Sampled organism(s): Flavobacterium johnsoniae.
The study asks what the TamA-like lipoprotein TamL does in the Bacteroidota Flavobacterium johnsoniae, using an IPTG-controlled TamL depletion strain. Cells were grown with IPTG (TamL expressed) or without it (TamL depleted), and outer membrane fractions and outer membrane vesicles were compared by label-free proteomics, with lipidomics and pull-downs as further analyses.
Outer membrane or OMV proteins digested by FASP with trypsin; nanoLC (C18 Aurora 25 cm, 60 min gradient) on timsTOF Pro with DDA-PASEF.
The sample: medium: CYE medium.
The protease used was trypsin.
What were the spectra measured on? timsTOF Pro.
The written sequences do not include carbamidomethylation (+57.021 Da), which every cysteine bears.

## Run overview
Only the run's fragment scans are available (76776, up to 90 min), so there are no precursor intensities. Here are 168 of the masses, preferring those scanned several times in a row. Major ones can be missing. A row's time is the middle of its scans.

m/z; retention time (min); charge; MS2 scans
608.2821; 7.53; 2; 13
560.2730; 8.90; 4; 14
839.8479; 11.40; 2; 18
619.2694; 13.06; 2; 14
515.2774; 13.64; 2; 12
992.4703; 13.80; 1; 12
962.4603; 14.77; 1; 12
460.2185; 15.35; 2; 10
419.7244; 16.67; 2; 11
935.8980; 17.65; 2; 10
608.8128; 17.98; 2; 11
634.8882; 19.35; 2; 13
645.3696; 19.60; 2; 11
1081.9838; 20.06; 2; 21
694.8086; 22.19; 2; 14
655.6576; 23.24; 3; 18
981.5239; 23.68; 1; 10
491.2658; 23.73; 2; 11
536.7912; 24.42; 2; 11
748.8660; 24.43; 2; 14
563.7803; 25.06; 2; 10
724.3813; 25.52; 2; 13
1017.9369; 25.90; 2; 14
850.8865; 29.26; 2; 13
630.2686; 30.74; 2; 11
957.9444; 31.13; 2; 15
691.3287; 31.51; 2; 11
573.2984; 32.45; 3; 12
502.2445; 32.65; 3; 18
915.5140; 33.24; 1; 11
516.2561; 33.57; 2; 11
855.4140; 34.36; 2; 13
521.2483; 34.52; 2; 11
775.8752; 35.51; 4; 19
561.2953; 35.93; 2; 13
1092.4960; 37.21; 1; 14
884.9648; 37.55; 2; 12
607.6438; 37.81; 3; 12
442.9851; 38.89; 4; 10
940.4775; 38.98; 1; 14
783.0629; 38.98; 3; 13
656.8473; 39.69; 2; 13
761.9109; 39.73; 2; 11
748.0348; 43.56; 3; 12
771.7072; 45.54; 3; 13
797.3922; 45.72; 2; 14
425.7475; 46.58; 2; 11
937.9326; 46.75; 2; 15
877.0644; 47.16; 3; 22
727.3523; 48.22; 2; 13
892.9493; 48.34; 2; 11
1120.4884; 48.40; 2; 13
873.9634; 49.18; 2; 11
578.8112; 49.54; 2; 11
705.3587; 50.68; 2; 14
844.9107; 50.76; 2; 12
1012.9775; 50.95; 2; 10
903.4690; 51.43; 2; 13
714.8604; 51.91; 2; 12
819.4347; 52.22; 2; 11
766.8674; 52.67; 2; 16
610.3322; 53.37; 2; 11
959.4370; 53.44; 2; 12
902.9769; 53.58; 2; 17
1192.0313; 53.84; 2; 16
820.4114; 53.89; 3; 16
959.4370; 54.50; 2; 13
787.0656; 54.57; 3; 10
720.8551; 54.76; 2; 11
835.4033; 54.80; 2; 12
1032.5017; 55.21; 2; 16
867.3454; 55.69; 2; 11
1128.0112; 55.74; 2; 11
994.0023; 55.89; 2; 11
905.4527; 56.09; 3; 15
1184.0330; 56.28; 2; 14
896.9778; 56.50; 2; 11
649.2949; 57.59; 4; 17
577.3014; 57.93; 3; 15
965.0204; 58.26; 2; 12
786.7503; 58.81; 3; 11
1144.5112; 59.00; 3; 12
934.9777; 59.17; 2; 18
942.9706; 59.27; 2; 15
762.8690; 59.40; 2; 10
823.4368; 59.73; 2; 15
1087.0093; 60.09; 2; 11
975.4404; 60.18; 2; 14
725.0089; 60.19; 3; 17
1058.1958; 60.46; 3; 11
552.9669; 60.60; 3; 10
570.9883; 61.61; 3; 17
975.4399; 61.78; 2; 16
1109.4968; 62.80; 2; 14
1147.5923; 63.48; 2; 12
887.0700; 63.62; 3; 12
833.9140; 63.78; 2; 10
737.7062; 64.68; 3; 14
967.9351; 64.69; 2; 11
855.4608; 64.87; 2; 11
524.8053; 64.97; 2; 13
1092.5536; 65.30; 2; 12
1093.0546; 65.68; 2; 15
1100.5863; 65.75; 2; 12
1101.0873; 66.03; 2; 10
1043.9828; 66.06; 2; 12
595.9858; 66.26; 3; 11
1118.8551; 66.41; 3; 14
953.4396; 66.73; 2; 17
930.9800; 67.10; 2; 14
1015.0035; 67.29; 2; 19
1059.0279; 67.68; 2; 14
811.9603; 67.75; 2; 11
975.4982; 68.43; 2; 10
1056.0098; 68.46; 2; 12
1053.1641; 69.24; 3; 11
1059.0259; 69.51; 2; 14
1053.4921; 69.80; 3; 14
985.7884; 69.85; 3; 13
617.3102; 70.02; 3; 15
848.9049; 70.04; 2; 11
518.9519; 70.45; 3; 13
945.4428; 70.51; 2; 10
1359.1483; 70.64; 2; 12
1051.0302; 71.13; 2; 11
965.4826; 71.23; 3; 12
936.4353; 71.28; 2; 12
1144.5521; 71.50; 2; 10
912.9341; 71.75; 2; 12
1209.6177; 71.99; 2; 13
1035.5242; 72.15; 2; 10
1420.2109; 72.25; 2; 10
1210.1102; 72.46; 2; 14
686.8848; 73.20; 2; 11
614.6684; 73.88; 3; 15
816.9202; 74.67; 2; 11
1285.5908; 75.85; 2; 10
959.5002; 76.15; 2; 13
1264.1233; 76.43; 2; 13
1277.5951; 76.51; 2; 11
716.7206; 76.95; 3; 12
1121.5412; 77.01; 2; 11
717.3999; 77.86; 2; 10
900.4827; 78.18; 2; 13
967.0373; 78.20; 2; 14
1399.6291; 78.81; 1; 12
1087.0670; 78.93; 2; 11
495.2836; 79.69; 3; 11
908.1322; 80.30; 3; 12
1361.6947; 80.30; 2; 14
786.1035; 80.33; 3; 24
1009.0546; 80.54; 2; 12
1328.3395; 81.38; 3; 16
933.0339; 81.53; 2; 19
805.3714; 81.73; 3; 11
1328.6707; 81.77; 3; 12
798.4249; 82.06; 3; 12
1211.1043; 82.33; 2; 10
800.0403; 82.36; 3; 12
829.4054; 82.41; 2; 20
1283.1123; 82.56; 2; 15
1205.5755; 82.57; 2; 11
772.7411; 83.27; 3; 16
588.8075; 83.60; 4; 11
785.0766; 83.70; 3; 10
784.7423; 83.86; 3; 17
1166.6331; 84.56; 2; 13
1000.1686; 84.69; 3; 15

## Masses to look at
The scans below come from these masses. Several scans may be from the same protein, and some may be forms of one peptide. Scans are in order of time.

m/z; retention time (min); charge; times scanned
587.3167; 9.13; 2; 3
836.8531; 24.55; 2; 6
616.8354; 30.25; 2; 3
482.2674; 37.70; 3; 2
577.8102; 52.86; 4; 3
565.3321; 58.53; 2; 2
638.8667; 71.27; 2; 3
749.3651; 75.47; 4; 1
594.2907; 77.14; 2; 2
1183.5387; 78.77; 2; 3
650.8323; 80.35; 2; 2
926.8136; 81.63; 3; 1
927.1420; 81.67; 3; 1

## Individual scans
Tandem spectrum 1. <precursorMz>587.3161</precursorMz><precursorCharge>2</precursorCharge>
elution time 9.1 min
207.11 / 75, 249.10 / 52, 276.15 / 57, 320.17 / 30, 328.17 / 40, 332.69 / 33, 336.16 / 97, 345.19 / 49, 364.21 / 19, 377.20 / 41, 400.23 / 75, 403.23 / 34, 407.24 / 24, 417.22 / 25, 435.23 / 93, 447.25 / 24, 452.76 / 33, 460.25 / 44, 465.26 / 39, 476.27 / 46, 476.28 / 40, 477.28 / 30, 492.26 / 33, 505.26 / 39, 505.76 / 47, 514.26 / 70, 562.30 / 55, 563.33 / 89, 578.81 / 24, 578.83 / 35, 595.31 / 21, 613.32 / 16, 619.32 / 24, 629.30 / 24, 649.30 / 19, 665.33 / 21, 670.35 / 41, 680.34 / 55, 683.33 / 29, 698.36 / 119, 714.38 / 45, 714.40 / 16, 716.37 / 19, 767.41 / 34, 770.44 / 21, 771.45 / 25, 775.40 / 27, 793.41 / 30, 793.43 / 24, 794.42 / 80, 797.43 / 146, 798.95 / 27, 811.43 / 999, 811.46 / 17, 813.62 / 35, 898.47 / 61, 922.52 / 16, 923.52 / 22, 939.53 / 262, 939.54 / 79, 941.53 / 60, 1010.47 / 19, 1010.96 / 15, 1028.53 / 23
Interpreted peaks:
- 276.15: y2 +EK
- 377.20: y3 +T
- 476.27: y4 +V
- 613.32: y5 +H
- 714.38: y6 +T
- 811.43: y7 +P
- 939.53: y8 +K
- 460.25: b4
- 698.36: b6 +TH
- 797.43: b7 +V
- 898.47: b8 +T
- 514.26: b9^2 +E
- 595.31: y5-18
- 793.41: y7-18
- 345.19: b3-18
- 505.26: b9-18^2
- 505.76: b9-17^2
- 207.11: a2
- 578.81: parent-17^2
- 336.16: internal PTH
- 435.23: internal PTHV
Top hit: SFKPTHVTEK (0.99)

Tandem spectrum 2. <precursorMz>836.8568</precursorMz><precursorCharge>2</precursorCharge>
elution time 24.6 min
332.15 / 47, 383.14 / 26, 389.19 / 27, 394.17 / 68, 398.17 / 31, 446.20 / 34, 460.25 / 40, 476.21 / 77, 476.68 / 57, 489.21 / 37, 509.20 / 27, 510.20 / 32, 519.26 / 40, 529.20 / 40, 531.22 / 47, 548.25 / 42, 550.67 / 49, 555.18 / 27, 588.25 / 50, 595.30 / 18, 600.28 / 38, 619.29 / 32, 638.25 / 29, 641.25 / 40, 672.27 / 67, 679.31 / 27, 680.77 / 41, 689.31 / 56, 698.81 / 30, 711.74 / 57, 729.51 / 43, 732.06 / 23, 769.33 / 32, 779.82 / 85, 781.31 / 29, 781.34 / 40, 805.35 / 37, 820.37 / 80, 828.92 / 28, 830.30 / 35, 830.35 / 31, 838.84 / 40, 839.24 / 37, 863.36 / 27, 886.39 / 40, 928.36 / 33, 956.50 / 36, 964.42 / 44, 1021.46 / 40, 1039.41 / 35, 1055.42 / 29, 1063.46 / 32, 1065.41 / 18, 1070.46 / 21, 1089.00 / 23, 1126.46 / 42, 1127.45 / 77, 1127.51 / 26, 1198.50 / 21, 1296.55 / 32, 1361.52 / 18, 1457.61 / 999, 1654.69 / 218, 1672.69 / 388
Interpreted peaks:
- 394.17: y3 +CSK
- 509.20: y4 +D
- 638.25: y5 +E
- 1055.42: y9
- 1126.46: y10 +A
- 680.77: y12^2 +YA
- 1457.61: y13 +P
- 779.82: y14^2 +T
- 476.21: b4
- 964.42: b9
- 863.36: y8-64
- 1296.55: y12-64
- 672.27: y12-17^2
- 600.28: b6-18
- 1672.69: parent
Top hit: NTPYAAQM[+15.9949]AAEDCSK (0.99)

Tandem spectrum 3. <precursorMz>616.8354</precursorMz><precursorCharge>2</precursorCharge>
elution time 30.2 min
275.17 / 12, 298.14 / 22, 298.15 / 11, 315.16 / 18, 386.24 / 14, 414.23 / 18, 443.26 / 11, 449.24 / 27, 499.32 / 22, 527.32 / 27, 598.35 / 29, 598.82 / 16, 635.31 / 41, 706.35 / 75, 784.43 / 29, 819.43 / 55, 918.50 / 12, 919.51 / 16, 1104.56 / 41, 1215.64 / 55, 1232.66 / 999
Interpreted peaks:
- 275.17: y3 +AGK
- 449.24: y5 +SS
- 635.31: y6 +W
- 706.35: y7 +A
- 819.43: y8 +I
- 918.50: y9 +V
- 1104.56: y11 +GE
- 315.16: b3 +KGE
- 414.23: b4 +V
- 527.32: b5 +I
- 598.35: b6 +A
- 784.43: b7 +W
- 298.14: b3-17
- 386.24: a4
- 499.32: a5
- 1232.66: parent
Top hit: KGEVIAWSSAGK (0.99)

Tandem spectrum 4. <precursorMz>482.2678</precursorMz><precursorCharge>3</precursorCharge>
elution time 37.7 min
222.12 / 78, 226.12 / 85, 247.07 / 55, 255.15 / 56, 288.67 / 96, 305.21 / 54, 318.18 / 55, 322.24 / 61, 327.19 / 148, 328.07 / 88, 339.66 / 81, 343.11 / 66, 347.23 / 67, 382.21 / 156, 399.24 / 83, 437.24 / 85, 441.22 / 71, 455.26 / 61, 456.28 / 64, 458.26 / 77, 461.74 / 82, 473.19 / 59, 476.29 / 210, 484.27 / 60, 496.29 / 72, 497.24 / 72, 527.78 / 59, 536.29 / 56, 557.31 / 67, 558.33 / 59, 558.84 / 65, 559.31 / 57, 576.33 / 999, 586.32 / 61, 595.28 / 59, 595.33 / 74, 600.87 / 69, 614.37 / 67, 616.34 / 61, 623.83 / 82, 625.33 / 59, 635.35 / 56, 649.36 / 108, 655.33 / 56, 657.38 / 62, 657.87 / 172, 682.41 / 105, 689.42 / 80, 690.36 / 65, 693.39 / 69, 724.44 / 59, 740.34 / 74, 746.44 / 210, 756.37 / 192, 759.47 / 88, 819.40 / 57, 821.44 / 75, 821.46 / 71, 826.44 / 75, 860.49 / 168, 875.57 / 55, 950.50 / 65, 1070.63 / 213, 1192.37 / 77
Interpreted peaks:
- 347.23: y3 +ISK
- 576.33: y5 +TQ
- 288.67: y5^2
- 689.42: y6 +I
- 746.44: y7 +G
- 860.49: y8 +N
- 1070.63: y10 +PI
- 657.38: y12^2 +DK
- 247.07: b2 +MD
- 756.37: b7
- 458.26: y4-17
- 558.33: y5-18
- 559.31: y5-17
- 382.21: internal PING
- 456.28: internal ITQI
Top hit: MDKPINGITQISK (0.99)

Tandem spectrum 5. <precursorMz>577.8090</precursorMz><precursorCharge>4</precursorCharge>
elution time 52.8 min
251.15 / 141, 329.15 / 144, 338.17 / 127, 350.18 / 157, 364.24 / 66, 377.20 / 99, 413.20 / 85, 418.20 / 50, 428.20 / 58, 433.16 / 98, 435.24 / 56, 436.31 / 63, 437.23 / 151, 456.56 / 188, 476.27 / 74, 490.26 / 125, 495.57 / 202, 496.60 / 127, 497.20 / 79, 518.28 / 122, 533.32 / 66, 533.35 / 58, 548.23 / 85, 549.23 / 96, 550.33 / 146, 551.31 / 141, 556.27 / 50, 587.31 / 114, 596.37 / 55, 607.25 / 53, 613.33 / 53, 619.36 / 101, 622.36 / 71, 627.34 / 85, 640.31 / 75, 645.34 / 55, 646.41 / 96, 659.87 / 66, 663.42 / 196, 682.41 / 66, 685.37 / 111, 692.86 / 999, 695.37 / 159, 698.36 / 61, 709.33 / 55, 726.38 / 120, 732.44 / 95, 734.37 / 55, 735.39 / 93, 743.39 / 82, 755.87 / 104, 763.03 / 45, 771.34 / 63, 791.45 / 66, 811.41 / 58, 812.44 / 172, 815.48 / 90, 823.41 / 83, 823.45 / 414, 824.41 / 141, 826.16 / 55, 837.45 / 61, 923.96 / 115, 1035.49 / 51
Against scan 1, this peptide measures about 1134.59 Da heavier. The peaks in common include scan 1's y3, y4 and y5.
Interpreted peaks:
- 377.20: y3 +TEK
- 476.27: y4 +V
- 613.33: y5 +H
- 587.31: y10^2
- 692.86: y12^2 +PN
- 743.39: y13^2 +T
- 823.41: y14^2 +C
- 251.15: b2 +IH
- 364.24: b3 +L
- 550.33: b5 +VS
- 663.42: b6 +I
- 823.45: b7 +C
- 435.24: internal PTHV
Top hit: IHLVSICTPNSFKPTHVTEK (0.99)

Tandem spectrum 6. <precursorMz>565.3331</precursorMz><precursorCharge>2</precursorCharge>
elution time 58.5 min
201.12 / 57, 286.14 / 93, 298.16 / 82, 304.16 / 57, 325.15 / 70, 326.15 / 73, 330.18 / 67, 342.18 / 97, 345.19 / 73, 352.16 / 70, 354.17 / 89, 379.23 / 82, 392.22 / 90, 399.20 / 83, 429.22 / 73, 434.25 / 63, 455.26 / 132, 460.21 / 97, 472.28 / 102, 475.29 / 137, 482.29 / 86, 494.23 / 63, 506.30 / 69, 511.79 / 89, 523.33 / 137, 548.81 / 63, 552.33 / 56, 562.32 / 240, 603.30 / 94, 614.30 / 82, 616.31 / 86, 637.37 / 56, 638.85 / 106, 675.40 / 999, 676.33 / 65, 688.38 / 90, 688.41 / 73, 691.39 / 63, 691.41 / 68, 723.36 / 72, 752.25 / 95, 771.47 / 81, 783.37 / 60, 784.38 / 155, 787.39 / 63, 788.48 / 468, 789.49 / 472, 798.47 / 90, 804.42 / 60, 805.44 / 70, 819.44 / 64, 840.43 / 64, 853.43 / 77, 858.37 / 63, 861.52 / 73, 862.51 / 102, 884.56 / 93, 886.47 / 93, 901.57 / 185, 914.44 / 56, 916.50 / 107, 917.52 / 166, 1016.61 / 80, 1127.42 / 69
Interpreted peaks:
- 475.29: y4
- 562.32: y5 +S
- 675.40: y6 +I
- 788.48: y7 +I
- 901.57: y8 +I
- 455.26: b4
- 771.47: y7-17
- 884.56: y8-17
- 325.15: b3-17
- 637.37: b6-18
- 789.49: y7 isotope
Top hit: NNIIISLTNK (0.99)

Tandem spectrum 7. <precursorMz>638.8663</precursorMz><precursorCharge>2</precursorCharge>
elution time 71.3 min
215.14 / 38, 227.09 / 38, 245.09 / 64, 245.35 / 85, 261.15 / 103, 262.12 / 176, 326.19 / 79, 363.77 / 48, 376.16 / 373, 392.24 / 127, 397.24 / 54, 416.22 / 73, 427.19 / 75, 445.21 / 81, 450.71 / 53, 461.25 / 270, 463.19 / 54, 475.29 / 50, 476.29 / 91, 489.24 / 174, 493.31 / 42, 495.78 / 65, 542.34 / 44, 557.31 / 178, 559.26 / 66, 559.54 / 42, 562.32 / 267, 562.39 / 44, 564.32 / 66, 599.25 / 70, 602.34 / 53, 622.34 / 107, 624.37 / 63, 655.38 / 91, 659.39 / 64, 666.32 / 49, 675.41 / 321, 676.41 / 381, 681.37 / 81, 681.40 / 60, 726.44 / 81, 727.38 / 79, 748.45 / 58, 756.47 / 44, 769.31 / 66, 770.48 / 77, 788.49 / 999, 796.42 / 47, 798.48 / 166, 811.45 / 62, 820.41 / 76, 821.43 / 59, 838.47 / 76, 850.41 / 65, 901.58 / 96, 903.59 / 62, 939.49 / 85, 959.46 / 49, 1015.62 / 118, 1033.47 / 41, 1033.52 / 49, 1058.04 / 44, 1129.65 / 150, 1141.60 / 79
Against scan 6, this peptide measures about 147.07 Da heavier. Recurring here: that scan's y4, y5, y6, y7 and y8. Shifted by that mass: that scan's b4 to 602.34 (b5 here).
Interpreted peaks:
- 261.15: y2 +NK
- 475.29: y4 +LT
- 562.32: y5 +S
- 675.41: y6 +I
- 788.49: y7 +I
- 901.58: y8 +I
- 1015.62: y9 +N
- 1129.65: y10 +N
- 262.12: b2 +FN
- 376.16: b3 +N
- 489.24: b4 +I
- 602.34: b5 +I
- 770.48: y7-18
- 245.09: b2-17
- 461.25: a4
- 416.22: internal SLTN
Top hit: FNNIIISLTNK (0.99)

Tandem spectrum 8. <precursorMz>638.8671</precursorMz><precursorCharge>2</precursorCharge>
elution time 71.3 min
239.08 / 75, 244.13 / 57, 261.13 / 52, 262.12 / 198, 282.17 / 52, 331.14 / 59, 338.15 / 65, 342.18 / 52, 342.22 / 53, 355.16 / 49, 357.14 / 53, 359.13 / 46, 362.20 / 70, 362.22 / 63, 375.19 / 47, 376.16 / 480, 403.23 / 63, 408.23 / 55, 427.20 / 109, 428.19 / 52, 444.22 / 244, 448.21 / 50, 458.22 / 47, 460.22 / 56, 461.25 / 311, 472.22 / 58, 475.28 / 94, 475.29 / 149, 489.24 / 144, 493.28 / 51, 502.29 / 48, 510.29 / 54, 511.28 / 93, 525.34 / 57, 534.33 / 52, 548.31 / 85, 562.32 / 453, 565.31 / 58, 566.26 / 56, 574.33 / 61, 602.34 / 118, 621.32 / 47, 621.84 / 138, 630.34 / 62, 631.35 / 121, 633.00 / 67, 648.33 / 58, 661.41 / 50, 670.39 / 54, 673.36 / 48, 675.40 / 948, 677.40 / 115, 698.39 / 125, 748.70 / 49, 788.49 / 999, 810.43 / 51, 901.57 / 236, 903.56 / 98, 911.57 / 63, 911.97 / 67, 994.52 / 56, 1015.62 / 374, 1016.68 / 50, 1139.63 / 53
The same precursor as scan 7 and at about the same time. The peaks in common include that scan's b4, b5, y4, y5, y6, y7, y8 and y9.
Interpreted peaks:
- 362.20: y3 +TNK
- 475.28: y4 +L
- 562.32: y5 +S
- 675.40: y6 +I
- 788.49: y7 +I
- 901.57: y8 +I
- 1015.62: y9 +N
- 262.12: b2 +FN
- 376.16: b3 +N
- 489.24: b4 +I
- 602.34: b5 +I
- 244.13: y2-17
- 359.13: b3-17
- 472.22: b4-17
- 698.39: b6-17
- 461.25: a4
- 630.34: parent-17^2
- 342.18: internal NNI
Top hit: FNNIIISLTNK (0.99)

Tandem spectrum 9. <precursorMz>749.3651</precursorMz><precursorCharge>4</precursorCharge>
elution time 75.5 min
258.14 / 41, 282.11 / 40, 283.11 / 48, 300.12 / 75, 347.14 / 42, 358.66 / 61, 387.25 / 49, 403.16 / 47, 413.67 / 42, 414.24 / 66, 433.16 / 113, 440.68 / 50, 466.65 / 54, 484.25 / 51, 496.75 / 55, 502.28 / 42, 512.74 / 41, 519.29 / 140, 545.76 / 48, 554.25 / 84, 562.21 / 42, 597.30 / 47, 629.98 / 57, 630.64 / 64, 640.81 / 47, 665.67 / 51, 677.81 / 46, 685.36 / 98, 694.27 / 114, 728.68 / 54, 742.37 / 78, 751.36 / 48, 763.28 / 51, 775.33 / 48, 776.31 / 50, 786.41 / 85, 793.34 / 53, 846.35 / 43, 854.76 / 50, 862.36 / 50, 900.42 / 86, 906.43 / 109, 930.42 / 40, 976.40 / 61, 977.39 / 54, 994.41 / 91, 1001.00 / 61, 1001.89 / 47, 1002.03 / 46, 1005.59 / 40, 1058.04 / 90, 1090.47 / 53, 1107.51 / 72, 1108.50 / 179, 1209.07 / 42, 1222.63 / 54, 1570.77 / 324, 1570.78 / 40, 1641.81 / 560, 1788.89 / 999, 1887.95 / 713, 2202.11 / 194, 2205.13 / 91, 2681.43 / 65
Interpreted peaks:
- 519.29: y4
- 1005.59: y8
- 742.37: y12^2
- 1570.77: y13 +S
- 1641.81: y14 +A
- 1788.89: y15 +F
- 1887.95: y16 +V
- 629.98: y16^3
- 1001.00: y17^2 +I
- 1058.04: y18^2 +N
- 2202.11: y19 +S
- 854.76: y22^3 +FNV
- 433.16: b4
- 694.27: b6 +FN
- 793.34: b7 +V
- 994.41: b9 +SN
- 1107.51: b10 +I
- 258.14: y2-17
- 300.12: b3-18
- 562.21: b5-18
- 775.33: b7-18
- 776.31: b7-17
- 862.36: b8-18
- 976.40: b9-18
- 977.39: b9-17
- 1090.47: b10-17
- 414.24: internal VSNI
Top hit: DTTDFNVSNIVFASDFTDETKKPFQK (0.90)

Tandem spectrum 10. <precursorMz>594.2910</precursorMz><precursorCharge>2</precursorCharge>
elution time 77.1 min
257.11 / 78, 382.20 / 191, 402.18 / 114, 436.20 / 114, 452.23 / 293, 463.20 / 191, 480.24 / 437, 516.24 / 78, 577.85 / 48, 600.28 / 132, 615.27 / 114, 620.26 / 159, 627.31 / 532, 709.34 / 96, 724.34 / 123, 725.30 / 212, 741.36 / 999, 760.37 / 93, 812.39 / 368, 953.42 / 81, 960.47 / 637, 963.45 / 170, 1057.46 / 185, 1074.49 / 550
Interpreted peaks:
- 480.24: y4
- 627.31: y5 +F
- 741.36: y6 +N
- 812.39: y7 +A
- 1074.49: y9 +DF
- 1057.46: y9-17
Top hit: LDFANFFDAK (0.99)

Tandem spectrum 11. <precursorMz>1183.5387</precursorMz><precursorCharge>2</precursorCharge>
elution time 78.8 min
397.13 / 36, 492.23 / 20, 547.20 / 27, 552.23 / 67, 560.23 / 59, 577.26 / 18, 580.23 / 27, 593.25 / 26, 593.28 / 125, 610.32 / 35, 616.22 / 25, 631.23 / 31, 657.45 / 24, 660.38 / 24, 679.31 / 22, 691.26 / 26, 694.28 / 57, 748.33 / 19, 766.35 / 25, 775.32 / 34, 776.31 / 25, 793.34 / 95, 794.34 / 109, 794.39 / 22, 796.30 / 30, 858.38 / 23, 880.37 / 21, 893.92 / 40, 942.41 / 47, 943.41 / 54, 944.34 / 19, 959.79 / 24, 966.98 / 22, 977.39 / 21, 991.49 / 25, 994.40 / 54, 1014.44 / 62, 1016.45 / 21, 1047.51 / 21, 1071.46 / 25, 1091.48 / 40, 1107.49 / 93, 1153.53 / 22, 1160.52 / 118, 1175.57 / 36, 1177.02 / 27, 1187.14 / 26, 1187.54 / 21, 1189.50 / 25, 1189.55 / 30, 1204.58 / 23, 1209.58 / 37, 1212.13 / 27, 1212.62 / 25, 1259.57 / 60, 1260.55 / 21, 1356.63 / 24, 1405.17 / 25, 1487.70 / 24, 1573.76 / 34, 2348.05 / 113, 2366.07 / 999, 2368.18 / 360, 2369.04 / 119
Relative to scan 9, this peptide measures about 628.37 Da lighter. Recurring here: that scan's b6, b7, b9 and b10. Shifted by that mass: that scan's y13 to 942.41 (y8 here), y15 to 1160.52 (y10 here), y16 to 1259.57 (y11 here), y19 to 1573.76 (y14 here).
Interpreted peaks:
- 492.23: y4
- 593.28: y5 +T
- 942.41: y8 +SDF
- 1160.52: y10 +FA
- 1259.57: y11 +V
- 1573.76: y14 +SNI
- 893.92: y16^2 +NV
- 580.23: b5
- 694.28: b6 +N
- 793.34: b7 +V
- 880.37: b8 +S
- 994.40: b9 +N
- 1107.49: b10 +I
- 1016.45: y18-17^2
- 775.32: b7-18
- 776.31: b7-17
- 977.39: b9-17
- 1189.55: b11-17
- 552.23: a5
- 2366.07: parent
- 943.41: y8 isotope
Top hit: DTTDFNVSNIVFASDFTDETK (0.99)

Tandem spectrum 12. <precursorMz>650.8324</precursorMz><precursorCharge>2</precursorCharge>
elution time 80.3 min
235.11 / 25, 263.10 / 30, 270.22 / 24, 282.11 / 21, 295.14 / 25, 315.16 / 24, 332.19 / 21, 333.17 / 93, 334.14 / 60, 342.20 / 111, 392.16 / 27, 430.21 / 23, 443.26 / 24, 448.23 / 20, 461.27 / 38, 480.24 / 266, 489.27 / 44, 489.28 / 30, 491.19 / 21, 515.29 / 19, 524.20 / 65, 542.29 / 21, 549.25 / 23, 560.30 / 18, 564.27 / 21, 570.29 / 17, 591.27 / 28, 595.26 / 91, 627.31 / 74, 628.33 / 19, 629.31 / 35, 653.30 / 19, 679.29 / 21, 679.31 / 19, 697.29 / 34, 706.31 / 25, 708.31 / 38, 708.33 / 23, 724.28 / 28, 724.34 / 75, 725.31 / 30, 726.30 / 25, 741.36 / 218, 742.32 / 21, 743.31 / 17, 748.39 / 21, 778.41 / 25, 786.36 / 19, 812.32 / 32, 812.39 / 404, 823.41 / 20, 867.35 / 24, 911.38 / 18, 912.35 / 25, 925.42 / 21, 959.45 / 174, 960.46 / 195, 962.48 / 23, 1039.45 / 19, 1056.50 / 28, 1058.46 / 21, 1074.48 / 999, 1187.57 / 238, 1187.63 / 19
Compared with scan 10, the neutral mass is about 113.08 Da heavier. Shared peaks include scan 10's y4, y5, y6, y7 and y9.
Interpreted peaks:
- 333.17: y3 +DAK
- 480.24: y4 +F
- 627.31: y5 +F
- 741.36: y6 +N
- 812.39: y7 +A
- 959.45: y8 +F
- 1074.48: y9 +D
- 1187.57: y10 +L
- 342.20: b3 +LLD
- 489.27: b4 +F
- 560.30: b5 +A
- 315.16: y3-18
- 724.34: y6-17
- 542.29: b5-18
- 461.27: a4
- 295.14: internal FF
- 334.14: internal DFA
- 960.46: y8 isotope
Top hit: LLDFANFFDAK (0.99)

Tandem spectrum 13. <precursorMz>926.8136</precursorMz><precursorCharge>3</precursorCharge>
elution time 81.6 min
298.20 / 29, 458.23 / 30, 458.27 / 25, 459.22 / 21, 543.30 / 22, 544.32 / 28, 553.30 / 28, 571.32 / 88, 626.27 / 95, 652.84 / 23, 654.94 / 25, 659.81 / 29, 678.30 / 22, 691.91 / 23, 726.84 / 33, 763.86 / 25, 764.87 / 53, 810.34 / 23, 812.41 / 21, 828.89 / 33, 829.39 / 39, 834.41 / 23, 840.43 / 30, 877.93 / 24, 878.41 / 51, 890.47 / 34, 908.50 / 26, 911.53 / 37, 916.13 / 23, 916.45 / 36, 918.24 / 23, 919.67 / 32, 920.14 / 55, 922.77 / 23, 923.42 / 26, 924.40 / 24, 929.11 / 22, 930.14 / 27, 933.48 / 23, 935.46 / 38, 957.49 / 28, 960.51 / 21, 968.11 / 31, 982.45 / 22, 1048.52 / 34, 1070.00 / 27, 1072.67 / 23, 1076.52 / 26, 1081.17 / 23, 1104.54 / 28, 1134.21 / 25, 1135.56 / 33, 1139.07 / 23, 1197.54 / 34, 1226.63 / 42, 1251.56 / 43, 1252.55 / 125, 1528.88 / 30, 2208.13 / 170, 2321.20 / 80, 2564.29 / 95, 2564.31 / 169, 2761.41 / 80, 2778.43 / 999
Interpreted peaks:
- 982.45: y8
- 1251.56: y11 +PDG
- 626.27: y11^2
- 763.86: y13^2 +KF
- 877.93: y15^2 +VE
- 2208.13: y19
- 2321.20: y20 +I
- 2564.29: y22 +NE
- 458.23: b4
- 571.32: b5 +I
- 911.53: b8 +LNL
- 1139.07: b20^2
- 553.30: b5-18
- 890.47: b16-17^2
- 2778.43: parent
Top hit: LTNEILNLLVEKFPDGYDDSDVIR (0.90)

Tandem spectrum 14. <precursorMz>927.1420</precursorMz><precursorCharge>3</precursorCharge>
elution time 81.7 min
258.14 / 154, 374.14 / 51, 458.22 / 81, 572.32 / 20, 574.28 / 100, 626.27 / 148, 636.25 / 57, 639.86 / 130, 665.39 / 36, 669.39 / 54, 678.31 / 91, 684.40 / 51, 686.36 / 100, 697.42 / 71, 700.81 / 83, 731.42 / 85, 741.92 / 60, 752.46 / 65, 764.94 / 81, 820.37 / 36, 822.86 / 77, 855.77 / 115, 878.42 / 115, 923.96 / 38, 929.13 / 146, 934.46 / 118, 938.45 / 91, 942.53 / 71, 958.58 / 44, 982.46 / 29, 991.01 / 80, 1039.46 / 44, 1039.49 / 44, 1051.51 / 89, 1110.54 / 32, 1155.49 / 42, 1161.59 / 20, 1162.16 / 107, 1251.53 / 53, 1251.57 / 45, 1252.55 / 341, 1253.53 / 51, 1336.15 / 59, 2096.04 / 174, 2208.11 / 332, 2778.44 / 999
Relative to scan 13, this peptide measures about 0.99 Da heavier. Shared peaks include that scan's b4, y8, y11 and y11^2.
Interpreted peaks:
- 982.46: y8
- 1039.46: y9 +G
- 1251.53: y11 +PD
- 626.27: y11^2
- 934.46: y16^2
- 991.01: y17^2 +L
- 2096.04: y18 +N[+0.9840]
- 1161.59: y20^2 +IL
- 458.22: b4
- 684.40: b6 +IL
- 764.94: b13^2
Top hit: LTNEILN[+0.9840]LLVEKFPDGYDDSDVIR (0.85)

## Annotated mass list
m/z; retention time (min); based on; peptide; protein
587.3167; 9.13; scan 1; SFKPTHVTEK; UspA domain protein (A5FJF6)
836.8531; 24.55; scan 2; NTPYAAQM[+15.9949]AAEDCSK; rpsK
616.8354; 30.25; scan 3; KGEVIAWSSAGK; rpsK
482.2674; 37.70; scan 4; MDKPINGITQISK; UspA domain protein (A5FJF6)
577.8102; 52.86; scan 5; IHLVSICTPNSFKPTHVTEK; UspA domain protein (A5FJF6)
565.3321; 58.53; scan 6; NNIIISLTNK; rpsK
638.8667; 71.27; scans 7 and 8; FNNIIISLTNK; rpsK
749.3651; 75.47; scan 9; DTTDFNVSNIVFASDFTDETKKPFQK; UspA domain protein (A5FJF6)
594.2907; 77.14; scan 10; LDFANFFDAK; UspA domain protein (A5FJF6)
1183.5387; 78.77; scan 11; DTTDFNVSNIVFASDFTDETK; UspA domain protein (A5FJF6)
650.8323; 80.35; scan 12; LLDFANFFDAK; UspA domain protein (A5FJF6)
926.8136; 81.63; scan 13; LTNEILNLLVEKFPDGYDDSDVIR; DNA primase (A0A1M5UYX1)
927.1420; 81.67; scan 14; LTNEILN[+0.9840]LLVEKFPDGYDDSDVIR; DNA primase (A0A1M5UYX1)

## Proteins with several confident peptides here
- Scans 1, 4, 5, 9, 10, 11 and 12: 7 peptides of UspA domain protein (Fjoh_1627, A5FJF6). These scans cover residues 88-100 and 143-199 of its 274 residues.
- Scans 2, 3, 6, 7 and 8: 4 peptides of Small ribosomal subunit protein uS11 (rpsK, A5FN17). These scans cover residues 25-47 and 56-70 of its 127 residues.